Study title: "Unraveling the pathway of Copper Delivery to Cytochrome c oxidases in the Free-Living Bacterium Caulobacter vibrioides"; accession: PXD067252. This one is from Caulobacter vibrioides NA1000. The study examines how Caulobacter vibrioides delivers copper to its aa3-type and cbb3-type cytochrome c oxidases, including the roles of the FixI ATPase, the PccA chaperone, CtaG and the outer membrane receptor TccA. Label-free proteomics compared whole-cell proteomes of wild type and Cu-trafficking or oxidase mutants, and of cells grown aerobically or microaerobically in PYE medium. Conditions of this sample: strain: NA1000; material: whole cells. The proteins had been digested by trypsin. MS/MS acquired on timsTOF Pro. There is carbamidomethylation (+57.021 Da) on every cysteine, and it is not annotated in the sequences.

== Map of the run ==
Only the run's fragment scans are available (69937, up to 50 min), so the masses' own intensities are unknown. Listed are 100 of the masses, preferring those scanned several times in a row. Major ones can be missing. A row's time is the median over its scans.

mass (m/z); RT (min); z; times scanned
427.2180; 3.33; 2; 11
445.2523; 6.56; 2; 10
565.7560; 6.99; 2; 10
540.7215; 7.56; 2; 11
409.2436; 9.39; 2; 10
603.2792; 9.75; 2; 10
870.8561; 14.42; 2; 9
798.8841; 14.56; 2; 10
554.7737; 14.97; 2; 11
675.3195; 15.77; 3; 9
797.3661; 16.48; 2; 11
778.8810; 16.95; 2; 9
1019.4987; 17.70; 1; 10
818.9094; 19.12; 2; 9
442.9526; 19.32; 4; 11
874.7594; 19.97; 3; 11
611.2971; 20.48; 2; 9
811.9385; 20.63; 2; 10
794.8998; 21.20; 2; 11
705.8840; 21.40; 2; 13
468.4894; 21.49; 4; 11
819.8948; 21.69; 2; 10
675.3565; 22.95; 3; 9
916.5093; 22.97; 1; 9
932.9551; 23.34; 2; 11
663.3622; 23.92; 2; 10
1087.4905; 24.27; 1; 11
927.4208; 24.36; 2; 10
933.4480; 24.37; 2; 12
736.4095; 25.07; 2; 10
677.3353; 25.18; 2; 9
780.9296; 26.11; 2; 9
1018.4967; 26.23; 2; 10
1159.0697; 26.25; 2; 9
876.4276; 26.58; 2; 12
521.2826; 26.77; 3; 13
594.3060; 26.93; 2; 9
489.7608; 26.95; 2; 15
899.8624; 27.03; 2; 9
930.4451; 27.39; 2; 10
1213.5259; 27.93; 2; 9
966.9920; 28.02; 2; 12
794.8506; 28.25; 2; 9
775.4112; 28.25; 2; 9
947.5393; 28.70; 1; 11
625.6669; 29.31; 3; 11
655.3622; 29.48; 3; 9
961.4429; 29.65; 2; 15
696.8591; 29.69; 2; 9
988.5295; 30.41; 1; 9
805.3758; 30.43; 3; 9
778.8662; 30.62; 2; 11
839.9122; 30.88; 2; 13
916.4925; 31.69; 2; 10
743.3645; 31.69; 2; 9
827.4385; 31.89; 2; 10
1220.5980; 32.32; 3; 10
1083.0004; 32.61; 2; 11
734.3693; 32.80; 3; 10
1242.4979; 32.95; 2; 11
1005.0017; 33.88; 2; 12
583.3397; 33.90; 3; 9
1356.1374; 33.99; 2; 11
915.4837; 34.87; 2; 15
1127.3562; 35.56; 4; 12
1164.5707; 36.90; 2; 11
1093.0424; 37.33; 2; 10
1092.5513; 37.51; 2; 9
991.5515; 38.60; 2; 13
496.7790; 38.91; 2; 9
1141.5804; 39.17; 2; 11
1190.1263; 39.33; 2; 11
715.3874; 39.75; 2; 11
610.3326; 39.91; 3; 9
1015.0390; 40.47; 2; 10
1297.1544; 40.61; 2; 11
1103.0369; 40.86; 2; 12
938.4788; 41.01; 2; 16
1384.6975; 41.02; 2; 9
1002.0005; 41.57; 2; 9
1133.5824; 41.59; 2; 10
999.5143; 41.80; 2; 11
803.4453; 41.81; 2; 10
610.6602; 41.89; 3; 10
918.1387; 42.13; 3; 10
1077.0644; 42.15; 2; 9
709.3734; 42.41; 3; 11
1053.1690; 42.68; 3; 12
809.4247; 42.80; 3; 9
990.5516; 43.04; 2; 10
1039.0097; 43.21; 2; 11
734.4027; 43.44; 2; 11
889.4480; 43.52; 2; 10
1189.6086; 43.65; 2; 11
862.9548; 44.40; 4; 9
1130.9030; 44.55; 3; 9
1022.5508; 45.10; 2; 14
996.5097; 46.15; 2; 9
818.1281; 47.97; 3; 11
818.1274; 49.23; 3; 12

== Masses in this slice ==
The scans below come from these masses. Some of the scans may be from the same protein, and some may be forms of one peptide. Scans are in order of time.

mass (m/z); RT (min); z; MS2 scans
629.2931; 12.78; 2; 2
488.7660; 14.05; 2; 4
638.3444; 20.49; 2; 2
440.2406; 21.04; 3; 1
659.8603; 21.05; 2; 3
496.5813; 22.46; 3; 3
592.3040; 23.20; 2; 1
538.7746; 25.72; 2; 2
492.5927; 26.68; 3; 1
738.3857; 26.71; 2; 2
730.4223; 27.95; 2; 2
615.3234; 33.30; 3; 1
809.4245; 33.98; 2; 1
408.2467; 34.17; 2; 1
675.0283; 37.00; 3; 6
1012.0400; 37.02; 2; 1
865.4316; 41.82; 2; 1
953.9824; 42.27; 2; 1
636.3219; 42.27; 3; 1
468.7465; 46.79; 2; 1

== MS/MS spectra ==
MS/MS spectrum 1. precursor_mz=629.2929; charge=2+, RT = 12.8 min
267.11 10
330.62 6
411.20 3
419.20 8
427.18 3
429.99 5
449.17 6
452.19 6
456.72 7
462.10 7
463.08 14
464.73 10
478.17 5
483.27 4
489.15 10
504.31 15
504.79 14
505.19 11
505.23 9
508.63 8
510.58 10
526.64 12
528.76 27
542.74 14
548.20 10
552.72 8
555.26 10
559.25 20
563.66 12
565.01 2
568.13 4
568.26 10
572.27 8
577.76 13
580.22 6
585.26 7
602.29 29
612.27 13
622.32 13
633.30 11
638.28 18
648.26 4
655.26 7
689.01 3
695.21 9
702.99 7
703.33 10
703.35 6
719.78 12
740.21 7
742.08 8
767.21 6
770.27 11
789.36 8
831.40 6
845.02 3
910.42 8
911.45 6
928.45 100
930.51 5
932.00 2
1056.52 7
Peaks accounted for:
505.23,y4
602.29,y5 +P
703.35,y6 +T
831.40,y7 +Q
928.45,y8 +P
464.73,y8(2+)
1056.52,y9 +Q
528.76,y9(2+)
572.27,y10(2+) +S
555.26,b5
585.26,y5-NH3
910.42,y8-H2O
What it could be: {"NSQPQTPSENR": 0.99}
Source protein: Beta-lactamase family protein (CCNA_03743, A0A0H3CD04)

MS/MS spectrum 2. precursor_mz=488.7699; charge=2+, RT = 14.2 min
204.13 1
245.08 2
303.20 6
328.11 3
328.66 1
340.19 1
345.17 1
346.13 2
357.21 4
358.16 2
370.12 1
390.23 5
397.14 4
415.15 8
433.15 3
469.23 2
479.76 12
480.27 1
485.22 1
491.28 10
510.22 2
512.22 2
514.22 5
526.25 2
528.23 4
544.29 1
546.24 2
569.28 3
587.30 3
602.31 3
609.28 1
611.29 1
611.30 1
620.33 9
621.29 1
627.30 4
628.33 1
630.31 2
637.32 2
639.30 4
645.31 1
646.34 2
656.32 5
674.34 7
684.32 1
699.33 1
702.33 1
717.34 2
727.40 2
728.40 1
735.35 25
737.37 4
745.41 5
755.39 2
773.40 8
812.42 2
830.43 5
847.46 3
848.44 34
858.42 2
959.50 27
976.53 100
Peaks accounted for:
204.13,y2 +GK
303.20,y3 +V
390.23,y4 +S
491.28,y5 +T
620.33,y6 +E
735.35,y7 +D
848.44,y8 +L
357.21,b3 +KLD
587.30,b5 +ET
674.34,b6 +S
773.40,b7 +V
830.43,b8 +G
602.31,y6-H2O
717.34,y7-H2O
340.19,b3-NH3
469.23,b4-NH3
656.32,b6-H2O
755.39,b7-H2O
812.42,b8-H2O
646.34,a6
745.41,a7
976.53,precursor
245.08,int(DE)
346.13,int(DET)
358.16,int(LDE)
433.15,int(DETS)
What it could be: {"KLDETSVGK": 0.99}
Source protein: Uncharacterized protein (CCNA_03557, A0A0H3CBW5)

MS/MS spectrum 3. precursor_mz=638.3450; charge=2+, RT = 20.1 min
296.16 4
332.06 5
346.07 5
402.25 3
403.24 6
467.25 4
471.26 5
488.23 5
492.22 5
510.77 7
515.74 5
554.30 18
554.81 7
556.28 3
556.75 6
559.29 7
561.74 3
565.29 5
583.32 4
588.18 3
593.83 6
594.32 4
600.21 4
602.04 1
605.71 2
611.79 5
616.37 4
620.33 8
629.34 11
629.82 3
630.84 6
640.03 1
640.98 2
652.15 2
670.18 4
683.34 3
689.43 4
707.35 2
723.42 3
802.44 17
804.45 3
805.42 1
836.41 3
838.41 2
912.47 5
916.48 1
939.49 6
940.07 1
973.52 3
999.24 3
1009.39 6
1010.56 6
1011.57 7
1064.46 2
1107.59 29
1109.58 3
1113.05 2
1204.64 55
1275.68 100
Peaks accounted for:
402.25,y3 +VQR
616.37,y5 +TL
802.44,y7 +DA
939.49,y8 +H
1107.59,y10 +PA
554.30,y10(2+)
1204.64,y11 +P
973.52,b10
593.83,y11-H2O(2+)
594.32,y11-NH3(2+)
629.34,precursor-H2O(2+)
629.82,precursor-NH3(2+)
1275.68,precursor
492.22,int(PAHDA)
What it could be: {"APPAHDATLVQR": 0.99}
Source protein: AtzE family amidohydrolase (CCNA_02696, A0A0H3CAH9)

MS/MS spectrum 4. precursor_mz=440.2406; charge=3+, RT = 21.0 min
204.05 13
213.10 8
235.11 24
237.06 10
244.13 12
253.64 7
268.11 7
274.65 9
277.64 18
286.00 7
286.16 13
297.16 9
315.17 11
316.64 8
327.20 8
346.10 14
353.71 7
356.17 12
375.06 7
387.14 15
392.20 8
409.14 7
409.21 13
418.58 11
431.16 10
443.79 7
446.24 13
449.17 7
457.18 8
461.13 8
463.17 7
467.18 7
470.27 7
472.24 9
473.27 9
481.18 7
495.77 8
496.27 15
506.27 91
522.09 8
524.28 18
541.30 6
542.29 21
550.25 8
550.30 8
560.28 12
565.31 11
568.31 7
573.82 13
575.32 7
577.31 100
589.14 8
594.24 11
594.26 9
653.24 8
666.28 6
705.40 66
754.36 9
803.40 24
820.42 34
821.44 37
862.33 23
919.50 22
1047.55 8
Peaks accounted for:
409.21,y3 +YAR
506.27,y4 +P
253.64,y4(2+)
577.31,y5 +A
705.40,y6 +K
820.42,y7 +D
919.50,y8 +V
495.77,y9(2+) +A
1047.55,y10 +G
524.28,y10(2+)
573.82,y11(2+) +V
392.20,y3-NH3
560.28,y5-NH3
803.40,y7-NH3
565.31,y11-NH3(2+)
244.13,int(DK)
315.17,int(DKA)
327.20,int(VGAV)
What it could be: {"TAVGAVDKAPYAR": 0.99}
Source protein: 23S rRNA Gm2251 methyltransferase (CCNA_01297, A0A0H3C674)

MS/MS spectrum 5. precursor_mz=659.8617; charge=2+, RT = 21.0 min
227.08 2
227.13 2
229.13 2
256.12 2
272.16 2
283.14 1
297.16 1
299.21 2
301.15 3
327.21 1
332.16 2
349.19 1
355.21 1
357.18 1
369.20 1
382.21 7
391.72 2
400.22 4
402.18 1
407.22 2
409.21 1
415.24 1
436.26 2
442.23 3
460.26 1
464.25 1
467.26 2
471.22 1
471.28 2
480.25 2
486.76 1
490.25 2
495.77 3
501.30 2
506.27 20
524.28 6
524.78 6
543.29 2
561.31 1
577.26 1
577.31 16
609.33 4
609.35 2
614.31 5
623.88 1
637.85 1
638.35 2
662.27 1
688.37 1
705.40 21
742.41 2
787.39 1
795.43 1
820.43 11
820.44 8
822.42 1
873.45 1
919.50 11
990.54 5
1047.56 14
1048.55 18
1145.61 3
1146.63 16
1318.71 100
Same neutral mass as scan 4, in a different charge state and at about the same time. The peaks in common include scan 4's y4, y5, y6, y7, y8, y9(2+), y10 and y10(2+).
Peaks accounted for:
409.21,y3 +YAR
506.27,y4 +P
577.31,y5 +A
705.40,y6 +K
820.43,y7 +D
919.50,y8 +V
460.26,y8(2+)
990.54,y9 +A
495.77,y9(2+)
1047.56,y10 +G
524.28,y10(2+)
1146.63,y11 +V
609.33,y12(2+) +A
272.16,b3 +TAV
400.22,b5 +GA
614.31,b7 +VD
742.41,b8 +K
407.22,b9(2+) +A
688.37,y6-NH3
486.76,y9-H2O(2+)
382.21,b5-H2O
795.43,b9-H2O
1318.71,precursor
332.16,int(APY)
What it could be: {"TAVGAVDKAPYAR": 0.99}
Source protein: 23S rRNA Gm2251 methyltransferase (CCNA_01297, A0A0H3C674)

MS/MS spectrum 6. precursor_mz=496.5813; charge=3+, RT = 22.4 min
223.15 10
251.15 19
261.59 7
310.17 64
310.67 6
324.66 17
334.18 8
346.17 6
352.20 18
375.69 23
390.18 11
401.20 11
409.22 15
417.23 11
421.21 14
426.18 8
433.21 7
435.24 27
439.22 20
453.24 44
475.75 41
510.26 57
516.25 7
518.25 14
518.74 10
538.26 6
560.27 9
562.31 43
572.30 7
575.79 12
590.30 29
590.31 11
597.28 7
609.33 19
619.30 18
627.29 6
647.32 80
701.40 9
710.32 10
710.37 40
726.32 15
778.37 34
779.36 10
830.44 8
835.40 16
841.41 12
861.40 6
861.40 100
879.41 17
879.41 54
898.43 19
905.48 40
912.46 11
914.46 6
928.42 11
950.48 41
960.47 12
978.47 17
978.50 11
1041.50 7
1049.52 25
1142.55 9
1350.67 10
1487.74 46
Peaks accounted for:
310.17,y2 +YK
439.22,y3 +E
510.26,y4 +A
609.33,y5 +V
710.37,y6 +T
841.41,y7 +M
421.21,y7(2+)
898.43,y8 +G
518.25,y9(2+) +H
619.30,y11(2+) +TT
1350.67,y12 +L
251.15,b2 +HL
352.20,b3 +T
453.24,b4 +T
590.30,b5 +H
647.32,b6 +G
778.37,b7 +M
879.41,b8 +T
978.47,b9 +V
1049.52,b10 +A
560.27,y10-NH3(2+)
334.18,b3-H2O
435.24,b4-H2O
572.30,b5-H2O
861.40,b8-H2O
960.47,b9-H2O
516.25,b10-H2O(2+)
223.15,a2
562.31,a5
950.48,a9
1487.74,precursor
401.20,int(TVAE)
What it could be: {"HLTTHGMTVAEYK": 0.99}
Source protein: ROS/MUCR transcriptional regulator MucR1 (mucR1, A0A0H3C569)

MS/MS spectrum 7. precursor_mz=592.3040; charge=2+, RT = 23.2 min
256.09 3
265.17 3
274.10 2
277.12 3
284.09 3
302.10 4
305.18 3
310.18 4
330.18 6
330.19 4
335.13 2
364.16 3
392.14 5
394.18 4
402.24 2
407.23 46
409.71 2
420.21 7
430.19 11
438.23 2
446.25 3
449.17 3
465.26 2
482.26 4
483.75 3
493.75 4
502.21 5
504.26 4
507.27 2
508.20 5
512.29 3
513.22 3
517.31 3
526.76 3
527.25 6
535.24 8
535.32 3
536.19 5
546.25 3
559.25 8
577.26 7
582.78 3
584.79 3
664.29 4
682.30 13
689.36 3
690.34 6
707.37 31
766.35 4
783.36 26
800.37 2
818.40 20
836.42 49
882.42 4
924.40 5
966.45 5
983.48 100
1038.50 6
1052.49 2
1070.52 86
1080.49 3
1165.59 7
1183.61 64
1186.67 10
Peaks accounted for:
310.18,y2 +YK
407.23,y3 +P
707.37,y6 +DGK
836.42,y7 +E
983.48,y8 +F
1070.52,y9 +S
517.31,y4-H2O
689.36,y6-H2O
690.34,y6-NH3
818.40,y7-H2O
409.71,y7-H2O(2+)
966.45,y8-NH3
526.76,y9-H2O(2+)
330.18,b3-H2O
1183.61,precursor
277.12,int(FE)
284.09,int(EDG-H2O)
302.10,int(EDG)
392.14,int(FED)
430.19,int(EDGK)
449.17,int(FEDG)
What it could be: {"ISFEDGKPYK": 0.99}
Source protein: ROS/MUCR transcriptional regulator MucR1 (mucR1, A0A0H3C569)

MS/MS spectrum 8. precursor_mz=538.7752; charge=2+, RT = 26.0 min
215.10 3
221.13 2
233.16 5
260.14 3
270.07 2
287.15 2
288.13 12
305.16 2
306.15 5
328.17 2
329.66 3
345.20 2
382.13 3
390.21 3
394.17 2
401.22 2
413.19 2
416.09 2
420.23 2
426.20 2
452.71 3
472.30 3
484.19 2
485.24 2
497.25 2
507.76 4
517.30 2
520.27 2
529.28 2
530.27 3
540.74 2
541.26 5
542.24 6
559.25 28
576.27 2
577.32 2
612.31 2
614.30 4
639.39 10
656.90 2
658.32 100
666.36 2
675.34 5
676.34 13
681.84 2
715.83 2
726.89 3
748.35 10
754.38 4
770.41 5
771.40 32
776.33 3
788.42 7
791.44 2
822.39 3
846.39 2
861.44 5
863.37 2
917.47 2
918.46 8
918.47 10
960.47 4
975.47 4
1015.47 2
Peaks accounted for: nothing assigned
What it could be: no confident match

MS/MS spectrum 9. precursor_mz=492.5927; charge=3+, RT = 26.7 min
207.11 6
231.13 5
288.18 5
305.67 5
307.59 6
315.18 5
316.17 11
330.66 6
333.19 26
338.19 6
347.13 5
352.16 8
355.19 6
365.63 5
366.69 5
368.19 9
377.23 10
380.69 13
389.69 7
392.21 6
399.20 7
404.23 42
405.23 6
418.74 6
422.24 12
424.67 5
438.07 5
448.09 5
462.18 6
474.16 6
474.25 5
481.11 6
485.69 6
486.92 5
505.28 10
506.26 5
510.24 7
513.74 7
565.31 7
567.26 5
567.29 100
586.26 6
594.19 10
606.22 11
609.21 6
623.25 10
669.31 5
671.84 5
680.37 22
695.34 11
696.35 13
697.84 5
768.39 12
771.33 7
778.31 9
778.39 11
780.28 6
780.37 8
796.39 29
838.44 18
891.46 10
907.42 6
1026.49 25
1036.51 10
Peaks accounted for:
333.19,y2 +WK
404.23,y3 +A
567.29,y4 +Y
680.37,y5 +I
838.44,y7 +GT
695.34,b7
796.39,b8 +T
315.18,y2-H2O
316.17,y2-NH3
1036.51,y9-H2O
405.23,b4-NH3
778.39,b8-H2O
389.69,b8-H2O(2+)
891.46,b9-H2O
768.39,a8
486.92,precursor-NH3(3+)
What it could be: {"KHGVSEGTIYAWK": 0.99}
Source protein: Transposase (CCNA_00548, A0A0H3CAT5)

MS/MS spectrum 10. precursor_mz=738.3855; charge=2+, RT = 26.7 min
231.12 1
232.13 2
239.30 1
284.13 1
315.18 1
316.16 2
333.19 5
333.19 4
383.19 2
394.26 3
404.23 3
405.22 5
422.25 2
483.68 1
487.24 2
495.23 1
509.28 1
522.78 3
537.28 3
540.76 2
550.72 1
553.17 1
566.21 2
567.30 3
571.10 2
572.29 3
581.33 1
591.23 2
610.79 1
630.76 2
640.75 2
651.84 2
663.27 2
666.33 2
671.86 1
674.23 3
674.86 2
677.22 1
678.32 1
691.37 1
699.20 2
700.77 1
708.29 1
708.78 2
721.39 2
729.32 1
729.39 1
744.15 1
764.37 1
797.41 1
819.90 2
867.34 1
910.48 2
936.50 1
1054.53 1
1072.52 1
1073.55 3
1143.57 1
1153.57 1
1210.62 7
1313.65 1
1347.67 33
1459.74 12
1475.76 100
The same neutral mass as scan 9, in a different charge state and at about the same time. Shared peaks include that scan's y2, y3 and y4.
Peaks accounted for:
333.19,y2 +WK
404.23,y3 +A
567.30,y4 +Y
1054.53,y9
1153.57,y10 +V
1210.62,y11 +G
1347.67,y12 +H
422.25,b4
509.28,b5 +S
1143.57,b11
572.29,b11(2+)
316.16,y2-NH3
405.22,b4-NH3
678.32,b7-NH3
729.39,precursor-H2O(2+)
1475.76,precursor
What it could be: {"KHGVSEGTIYAWK": 0.99}
Source protein: Transposase (CCNA_00548, A0A0H3CAT5)

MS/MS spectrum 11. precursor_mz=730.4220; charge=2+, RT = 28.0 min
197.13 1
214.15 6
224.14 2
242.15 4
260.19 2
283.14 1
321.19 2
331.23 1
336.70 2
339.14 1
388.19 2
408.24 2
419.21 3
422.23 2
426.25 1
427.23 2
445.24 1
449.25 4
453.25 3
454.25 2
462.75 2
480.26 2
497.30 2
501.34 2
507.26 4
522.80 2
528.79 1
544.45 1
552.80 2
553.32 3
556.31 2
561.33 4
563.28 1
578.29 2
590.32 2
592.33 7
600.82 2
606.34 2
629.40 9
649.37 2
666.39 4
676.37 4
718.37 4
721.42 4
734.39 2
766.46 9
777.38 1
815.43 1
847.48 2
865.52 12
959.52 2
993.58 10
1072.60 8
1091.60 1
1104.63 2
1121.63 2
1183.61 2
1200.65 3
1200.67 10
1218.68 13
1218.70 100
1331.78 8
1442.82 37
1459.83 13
Peaks accounted for:
260.19,y2 +LK
331.23,y3 +A
501.34,y5 +GL
629.40,y6 +Q
766.46,y7 +H
865.52,y8 +V
993.58,y10 +GA
497.30,y10(2+)
1121.63,y11 +Q
561.33,y11(2+)
1218.70,y12 +P
1331.78,y13 +L
666.39,y13(2+)
242.15,b2 +QL
959.52,b9
480.26,b9(2+)
1200.65,b12 +GLA
600.82,b12(2+)
1104.63,y11-NH3
224.14,b2-H2O
321.19,b3-H2O
449.25,b4-H2O
507.26,b5-NH3
578.29,b6-NH3
676.37,b7-H2O
556.31,b11-H2O(2+)
1183.61,b12-NH3
214.15,a2
721.42,precursor-H2O(2+)
1459.83,precursor
453.25,int(PQGAV)
What it could be: {"QLPQGAVHQGLALK": 0.99}
Source protein: 23S rRNA Gm2251 methyltransferase (CCNA_01297, A0A0H3C674)

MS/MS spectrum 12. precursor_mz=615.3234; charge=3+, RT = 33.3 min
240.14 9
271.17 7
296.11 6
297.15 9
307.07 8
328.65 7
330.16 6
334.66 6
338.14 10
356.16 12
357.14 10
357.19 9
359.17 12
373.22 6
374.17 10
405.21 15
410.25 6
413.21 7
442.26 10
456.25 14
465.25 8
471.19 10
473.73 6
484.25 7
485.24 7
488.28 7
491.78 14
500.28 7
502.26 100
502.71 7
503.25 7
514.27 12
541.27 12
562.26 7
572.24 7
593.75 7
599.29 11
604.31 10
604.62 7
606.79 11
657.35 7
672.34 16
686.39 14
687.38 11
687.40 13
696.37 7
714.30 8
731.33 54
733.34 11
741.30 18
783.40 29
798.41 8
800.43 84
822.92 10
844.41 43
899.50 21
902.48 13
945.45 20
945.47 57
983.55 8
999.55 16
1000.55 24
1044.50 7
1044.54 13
Peaks accounted for:
405.21,y4
502.26,y5 +P
731.33,y7 +DN
844.41,y8 +L
945.47,y9 +T
1044.54,y10 +V
442.26,b4
686.39,b6 +PF
800.43,b7 +N
899.50,b8 +V
1000.55,b9 +T
484.25,y5-H2O
485.24,y5-NH3
714.30,y7-NH3
783.40,b7-NH3
491.78,b9-H2O(2+)
356.16,int(NPGS)
359.17,int(PFN)
What it could be: {"ALEKPFNVTLDNPGSNK": 0.99}
Source protein: Uncharacterized protein (CCNA_03557, A0A0H3CBW5)

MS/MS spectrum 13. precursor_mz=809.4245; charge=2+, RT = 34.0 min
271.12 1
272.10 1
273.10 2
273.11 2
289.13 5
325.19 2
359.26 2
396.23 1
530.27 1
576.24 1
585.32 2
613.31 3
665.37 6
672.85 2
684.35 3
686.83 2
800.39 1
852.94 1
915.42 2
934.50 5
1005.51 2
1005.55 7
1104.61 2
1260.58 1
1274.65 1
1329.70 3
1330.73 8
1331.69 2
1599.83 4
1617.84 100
Peaks accounted for:
359.26,y3 +LVK
934.50,y9
1005.55,y10 +A
1104.61,y11 +V
1329.70,y13 +PQ
665.37,y13(2+)
289.13,b2 +CK
613.31,b5 +PQV
684.35,b6 +A
686.83,b13(2+)
271.12,b2-H2O
272.10,b2-NH3
585.32,a5
1617.84,precursor
325.19,int(PQV)
396.23,int(PQVA)
What it could be: {"CKPQVAGGDFAQLVK": 0.90}
Source protein: Uncharacterized protein (CCNA_03557, A0A0H3CBW5)

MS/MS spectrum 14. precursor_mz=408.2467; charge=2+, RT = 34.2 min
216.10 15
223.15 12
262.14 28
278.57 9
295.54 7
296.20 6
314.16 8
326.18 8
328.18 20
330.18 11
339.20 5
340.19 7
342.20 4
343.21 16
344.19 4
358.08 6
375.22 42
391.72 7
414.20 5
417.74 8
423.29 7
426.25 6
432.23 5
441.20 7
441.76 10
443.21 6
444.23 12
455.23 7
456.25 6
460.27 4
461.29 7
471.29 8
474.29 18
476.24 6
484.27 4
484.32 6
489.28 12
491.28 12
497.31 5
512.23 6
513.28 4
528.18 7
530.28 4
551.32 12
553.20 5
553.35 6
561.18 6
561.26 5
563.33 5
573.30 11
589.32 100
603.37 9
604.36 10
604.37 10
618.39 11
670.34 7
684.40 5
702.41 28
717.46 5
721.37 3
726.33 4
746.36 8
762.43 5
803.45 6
Peaks accounted for:
262.14,y2 +DK
375.22,y3 +L
474.29,y4 +V
589.32,y5 +D
702.41,y6 +L
342.20,b3 +LLD
684.40,y6-H2O
443.21,int(DVLD)
What it could be: {"LLDVLDK": 0.99}
Source protein: Uncharacterized protein (CCNA_03557, A0A0H3CBW5)

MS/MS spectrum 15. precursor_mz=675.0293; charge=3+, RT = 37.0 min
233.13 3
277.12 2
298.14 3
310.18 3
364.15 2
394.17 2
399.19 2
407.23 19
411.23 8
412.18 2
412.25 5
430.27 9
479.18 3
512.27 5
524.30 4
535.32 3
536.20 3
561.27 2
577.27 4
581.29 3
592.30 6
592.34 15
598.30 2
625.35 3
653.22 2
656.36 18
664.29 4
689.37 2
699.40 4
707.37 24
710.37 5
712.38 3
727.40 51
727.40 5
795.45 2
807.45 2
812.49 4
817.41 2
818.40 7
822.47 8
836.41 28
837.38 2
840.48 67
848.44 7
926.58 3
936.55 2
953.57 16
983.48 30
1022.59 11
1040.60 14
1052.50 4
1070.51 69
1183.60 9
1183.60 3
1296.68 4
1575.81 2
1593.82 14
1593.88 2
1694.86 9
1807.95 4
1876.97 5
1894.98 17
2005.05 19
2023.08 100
Compared with scan 7, this peptide measures about 839.47 Da heavier. Recurring here: that scan's y2, y3, y6, y7, y8 and y9.
Peaks accounted for:
310.18,y2 +YK
407.23,y3 +P
535.32,y4 +K
592.34,y5 +G
707.37,y6 +D
836.41,y7 +E
983.48,y8 +F
1070.51,y9 +S
1183.60,y10 +I
592.30,y10(2+)
1296.68,y11 +L
1593.82,y14 +PEA
1694.86,y15 +T
1807.95,y16 +I
1894.98,y17 +S
430.27,b4
656.36,b6 +PE
727.40,b7 +A
840.48,b8 +L
953.57,b9 +I
1040.60,b10 +S
1876.97,b17
689.37,y6-H2O
818.40,y7-H2O
1052.50,y9-H2O
1575.81,y14-H2O
412.25,b4-H2O
710.37,b7-NH3
822.47,b8-H2O
1022.59,b10-H2O
699.40,a7
2023.08,precursor
277.12,int(FE)
298.14,int(PEA)
364.15,int(SFE)
399.19,int(TPEA)
411.23,int(PEAL)
479.18,int(SFED)
524.30,int(PEALI)
What it could be: {"KSITPEALISFEDGKPYK": 0.99}
Source protein: ROS/MUCR transcriptional regulator MucR1 (mucR1, A0A0H3C569)

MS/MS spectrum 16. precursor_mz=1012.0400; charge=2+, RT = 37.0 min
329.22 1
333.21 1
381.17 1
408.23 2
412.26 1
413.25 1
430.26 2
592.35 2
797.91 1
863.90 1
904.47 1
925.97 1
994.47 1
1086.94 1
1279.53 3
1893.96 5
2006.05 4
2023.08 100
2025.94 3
Peaks accounted for:
592.35,y5
904.47,y16(2+)
329.22,b3 +KSI
430.26,b4 +T
412.26,b4-H2O
2023.08,precursor
What it could be: {"KSITPEALISFEDGKPYK": 0.60}
Source protein: ROS/MUCR transcriptional regulator MucR1 (mucR1, A0A0H3C569), if the peptide is right

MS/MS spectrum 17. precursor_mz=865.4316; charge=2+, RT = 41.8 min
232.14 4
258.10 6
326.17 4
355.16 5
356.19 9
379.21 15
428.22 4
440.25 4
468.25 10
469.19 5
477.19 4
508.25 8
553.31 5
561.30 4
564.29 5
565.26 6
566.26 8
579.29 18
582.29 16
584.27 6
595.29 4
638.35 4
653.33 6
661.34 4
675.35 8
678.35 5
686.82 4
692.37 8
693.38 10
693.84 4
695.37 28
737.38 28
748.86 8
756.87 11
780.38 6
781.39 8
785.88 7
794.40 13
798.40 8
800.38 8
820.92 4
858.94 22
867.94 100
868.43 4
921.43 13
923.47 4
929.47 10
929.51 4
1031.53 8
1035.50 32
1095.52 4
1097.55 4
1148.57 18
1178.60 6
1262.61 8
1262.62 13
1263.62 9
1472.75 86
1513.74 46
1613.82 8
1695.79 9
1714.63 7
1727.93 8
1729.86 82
Peaks accounted for:
379.21,y3 +FGR
508.25,y4 +E
579.29,y5 +A
692.37,y6 +L
921.43,y8 +ND
1035.50,y9 +N
1148.57,y10 +L
1262.61,y11 +N
1472.75,y13 +PL
794.40,y14(2+) +D
355.16,b4
468.25,b5 +L
582.29,b6 +N
695.37,b7 +L
923.47,b9 +NN
675.35,y6-NH3
785.88,y14-NH3(2+)
820.92,y15-H2O(2+)
564.29,b6-H2O
565.26,b6-NH3
678.35,b7-NH3
440.25,a5
1729.86,precursor
326.17,int(DPL)
1263.62,y11+i
What it could be: {"AADPLNLNNDLAEFGR": 0.99}
Source protein: Beta-lactamase family protein (CCNA_03743, A0A0H3CD04)

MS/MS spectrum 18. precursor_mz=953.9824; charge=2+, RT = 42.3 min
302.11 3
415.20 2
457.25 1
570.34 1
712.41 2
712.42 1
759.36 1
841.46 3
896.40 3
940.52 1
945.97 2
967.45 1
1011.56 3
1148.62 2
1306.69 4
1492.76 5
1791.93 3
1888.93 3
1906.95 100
Peaks accounted for:
457.25,y4
570.34,y5 +L
712.41,y7 +AA
841.46,y8 +E
940.52,y9 +V
1011.56,y10 +A
1148.62,y11 +H
1306.69,y13 +GT
1492.76,y14 +W
1791.93,y16 +WI
302.11,b2 +DW
415.20,b3 +I
759.36,b6 +WGT
896.40,b7 +H
967.45,b8 +A
1906.95,precursor
What it could be: {"DWIWGTHAVEAALANPR": 0.99}
Source protein: 23S rRNA Gm2251 methyltransferase (CCNA_01297, A0A0H3C674)

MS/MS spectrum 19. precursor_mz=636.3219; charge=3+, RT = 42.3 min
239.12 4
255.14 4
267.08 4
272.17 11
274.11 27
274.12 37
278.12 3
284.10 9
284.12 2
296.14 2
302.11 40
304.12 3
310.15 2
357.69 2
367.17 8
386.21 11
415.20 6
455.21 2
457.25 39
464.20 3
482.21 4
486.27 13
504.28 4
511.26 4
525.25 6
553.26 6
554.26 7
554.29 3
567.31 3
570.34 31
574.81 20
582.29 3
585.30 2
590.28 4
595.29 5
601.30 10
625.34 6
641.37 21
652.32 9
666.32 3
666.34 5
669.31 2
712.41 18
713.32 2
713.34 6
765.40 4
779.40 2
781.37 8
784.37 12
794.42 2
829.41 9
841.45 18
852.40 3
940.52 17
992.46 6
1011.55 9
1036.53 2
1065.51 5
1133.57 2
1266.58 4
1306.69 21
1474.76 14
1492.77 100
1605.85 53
The same neutral mass as scan 18, in a different charge state and at about the same time. Shared peaks include scan 18's y4, y5, y7, y8, y9, y10, y13 and y14.
Peaks accounted for:
272.17,y2 +PR
386.21,y3 +N
457.25,y4 +A
570.34,y5 +L
641.37,y6 +A
712.41,y7 +A
841.45,y8 +E
940.52,y9 +V
1011.55,y10 +A
574.81,y11(2+) +H
625.34,y12(2+) +T
1306.69,y13 +G
1492.77,y14 +W
1605.85,y15 +I
302.11,b2 +DW
415.20,b3 +I
1266.58,b11
669.31,b12(2+) +A
255.14,y2-NH3
1474.76,y14-H2O
794.42,y15-H2O(2+)
284.10,b2-H2O
274.12,a2
239.12,int(TH)
278.12,int(GTH-H2O)
296.14,int(GTH)
310.15,int(THA)
367.17,int(GTHA)
482.21,int(WGTH)
What it could be: {"DWIWGTHAVEAALANPR": 0.99}
Source protein: 23S rRNA Gm2251 methyltransferase (CCNA_01297, A0A0H3C674)

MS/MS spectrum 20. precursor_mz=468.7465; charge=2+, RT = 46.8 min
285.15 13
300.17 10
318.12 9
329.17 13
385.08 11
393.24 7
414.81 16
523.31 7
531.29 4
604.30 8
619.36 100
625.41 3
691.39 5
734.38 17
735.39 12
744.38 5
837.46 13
Peaks accounted for:
619.36,y5
734.38,y6 +D
318.12,b3 +TTD
What it could be: {"TTDPFTVR": 0.80}
Source protein: Uncharacterized protein (CCNA_03557, A0A0H3CBW5), if the peptide is right

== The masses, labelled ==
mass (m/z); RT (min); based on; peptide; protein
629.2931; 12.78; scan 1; NSQPQTPSENR; Beta-lactamase family protein (A0A0H3CD04)
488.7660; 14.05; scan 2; KLDETSVGK; Uncharacterized protein (A0A0H3CBW5)
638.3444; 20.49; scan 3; APPAHDATLVQR; AtzE family amidohydrolase (A0A0H3CAH9)
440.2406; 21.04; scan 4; TAVGAVDKAPYAR; 23S rRNA Gm2251 methyltransferase (A0A0H3C674)
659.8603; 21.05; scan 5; TAVGAVDKAPYAR; 23S rRNA Gm2251 methyltransferase (A0A0H3C674)
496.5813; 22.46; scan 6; HLTTHGMTVAEYK; mucR1
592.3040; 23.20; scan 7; ISFEDGKPYK; mucR1
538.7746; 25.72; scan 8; no label; -
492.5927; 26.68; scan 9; KHGVSEGTIYAWK; Transposase (A0A0H3CAT5)
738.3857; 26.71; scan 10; KHGVSEGTIYAWK; Transposase (A0A0H3CAT5)
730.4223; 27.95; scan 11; QLPQGAVHQGLALK; 23S rRNA Gm2251 methyltransferase (A0A0H3C674)
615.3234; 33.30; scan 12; ALEKPFNVTLDNPGSNK; Uncharacterized protein (A0A0H3CBW5)
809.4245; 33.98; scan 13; CKPQVAGGDFAQLVK; Uncharacterized protein (A0A0H3CBW5)
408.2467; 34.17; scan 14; LLDVLDK; Uncharacterized protein (A0A0H3CBW5)
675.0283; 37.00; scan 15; KSITPEALISFEDGKPYK; mucR1
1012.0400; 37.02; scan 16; KSITPEALISFEDGKPYK (uncertain); mucR1, if the peptide is right
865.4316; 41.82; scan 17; AADPLNLNNDLAEFGR; Beta-lactamase family protein (A0A0H3CD04)
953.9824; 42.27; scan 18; DWIWGTHAVEAALANPR; 23S rRNA Gm2251 methyltransferase (A0A0H3C674)
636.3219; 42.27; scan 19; DWIWGTHAVEAALANPR; 23S rRNA Gm2251 methyltransferase (A0A0H3C674)
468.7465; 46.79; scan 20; TTDPFTVR (uncertain); Uncharacterized protein (A0A0H3CBW5), if the peptide is right

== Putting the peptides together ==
- Scans 1 and 17: 2 peptides of Beta-lactamase family protein (CCNA_03743, A0A0H3CD04). These scans cover residues 228-243 and 411-421 of its 479 residues.
- Scans 2, 12, 13 and 14: 4 peptides of Uncharacterized protein (CCNA_03557, A0A0H3CBW5). These scans cover residues 94-100, 102-116, 130-146 and 219-227 of its 241 residues. Scan 20 may belong here too.
- Scans 4, 5, 11, 18 and 19: 3 peptides of 23S rRNA Gm2251 methyltransferase (CCNA_01297, A0A0H3C674). These scans cover residues 39-55, 93-106 and 170-182 of its 278 residues.
- Scans 6, 7 and 15: 3 peptides of ROS/MUCR transcriptional regulator MucR1 (mucR1, A0A0H3C569). These scans cover residues 64-81 and 86-98 of its 142 residues. Scan 16 may belong here too.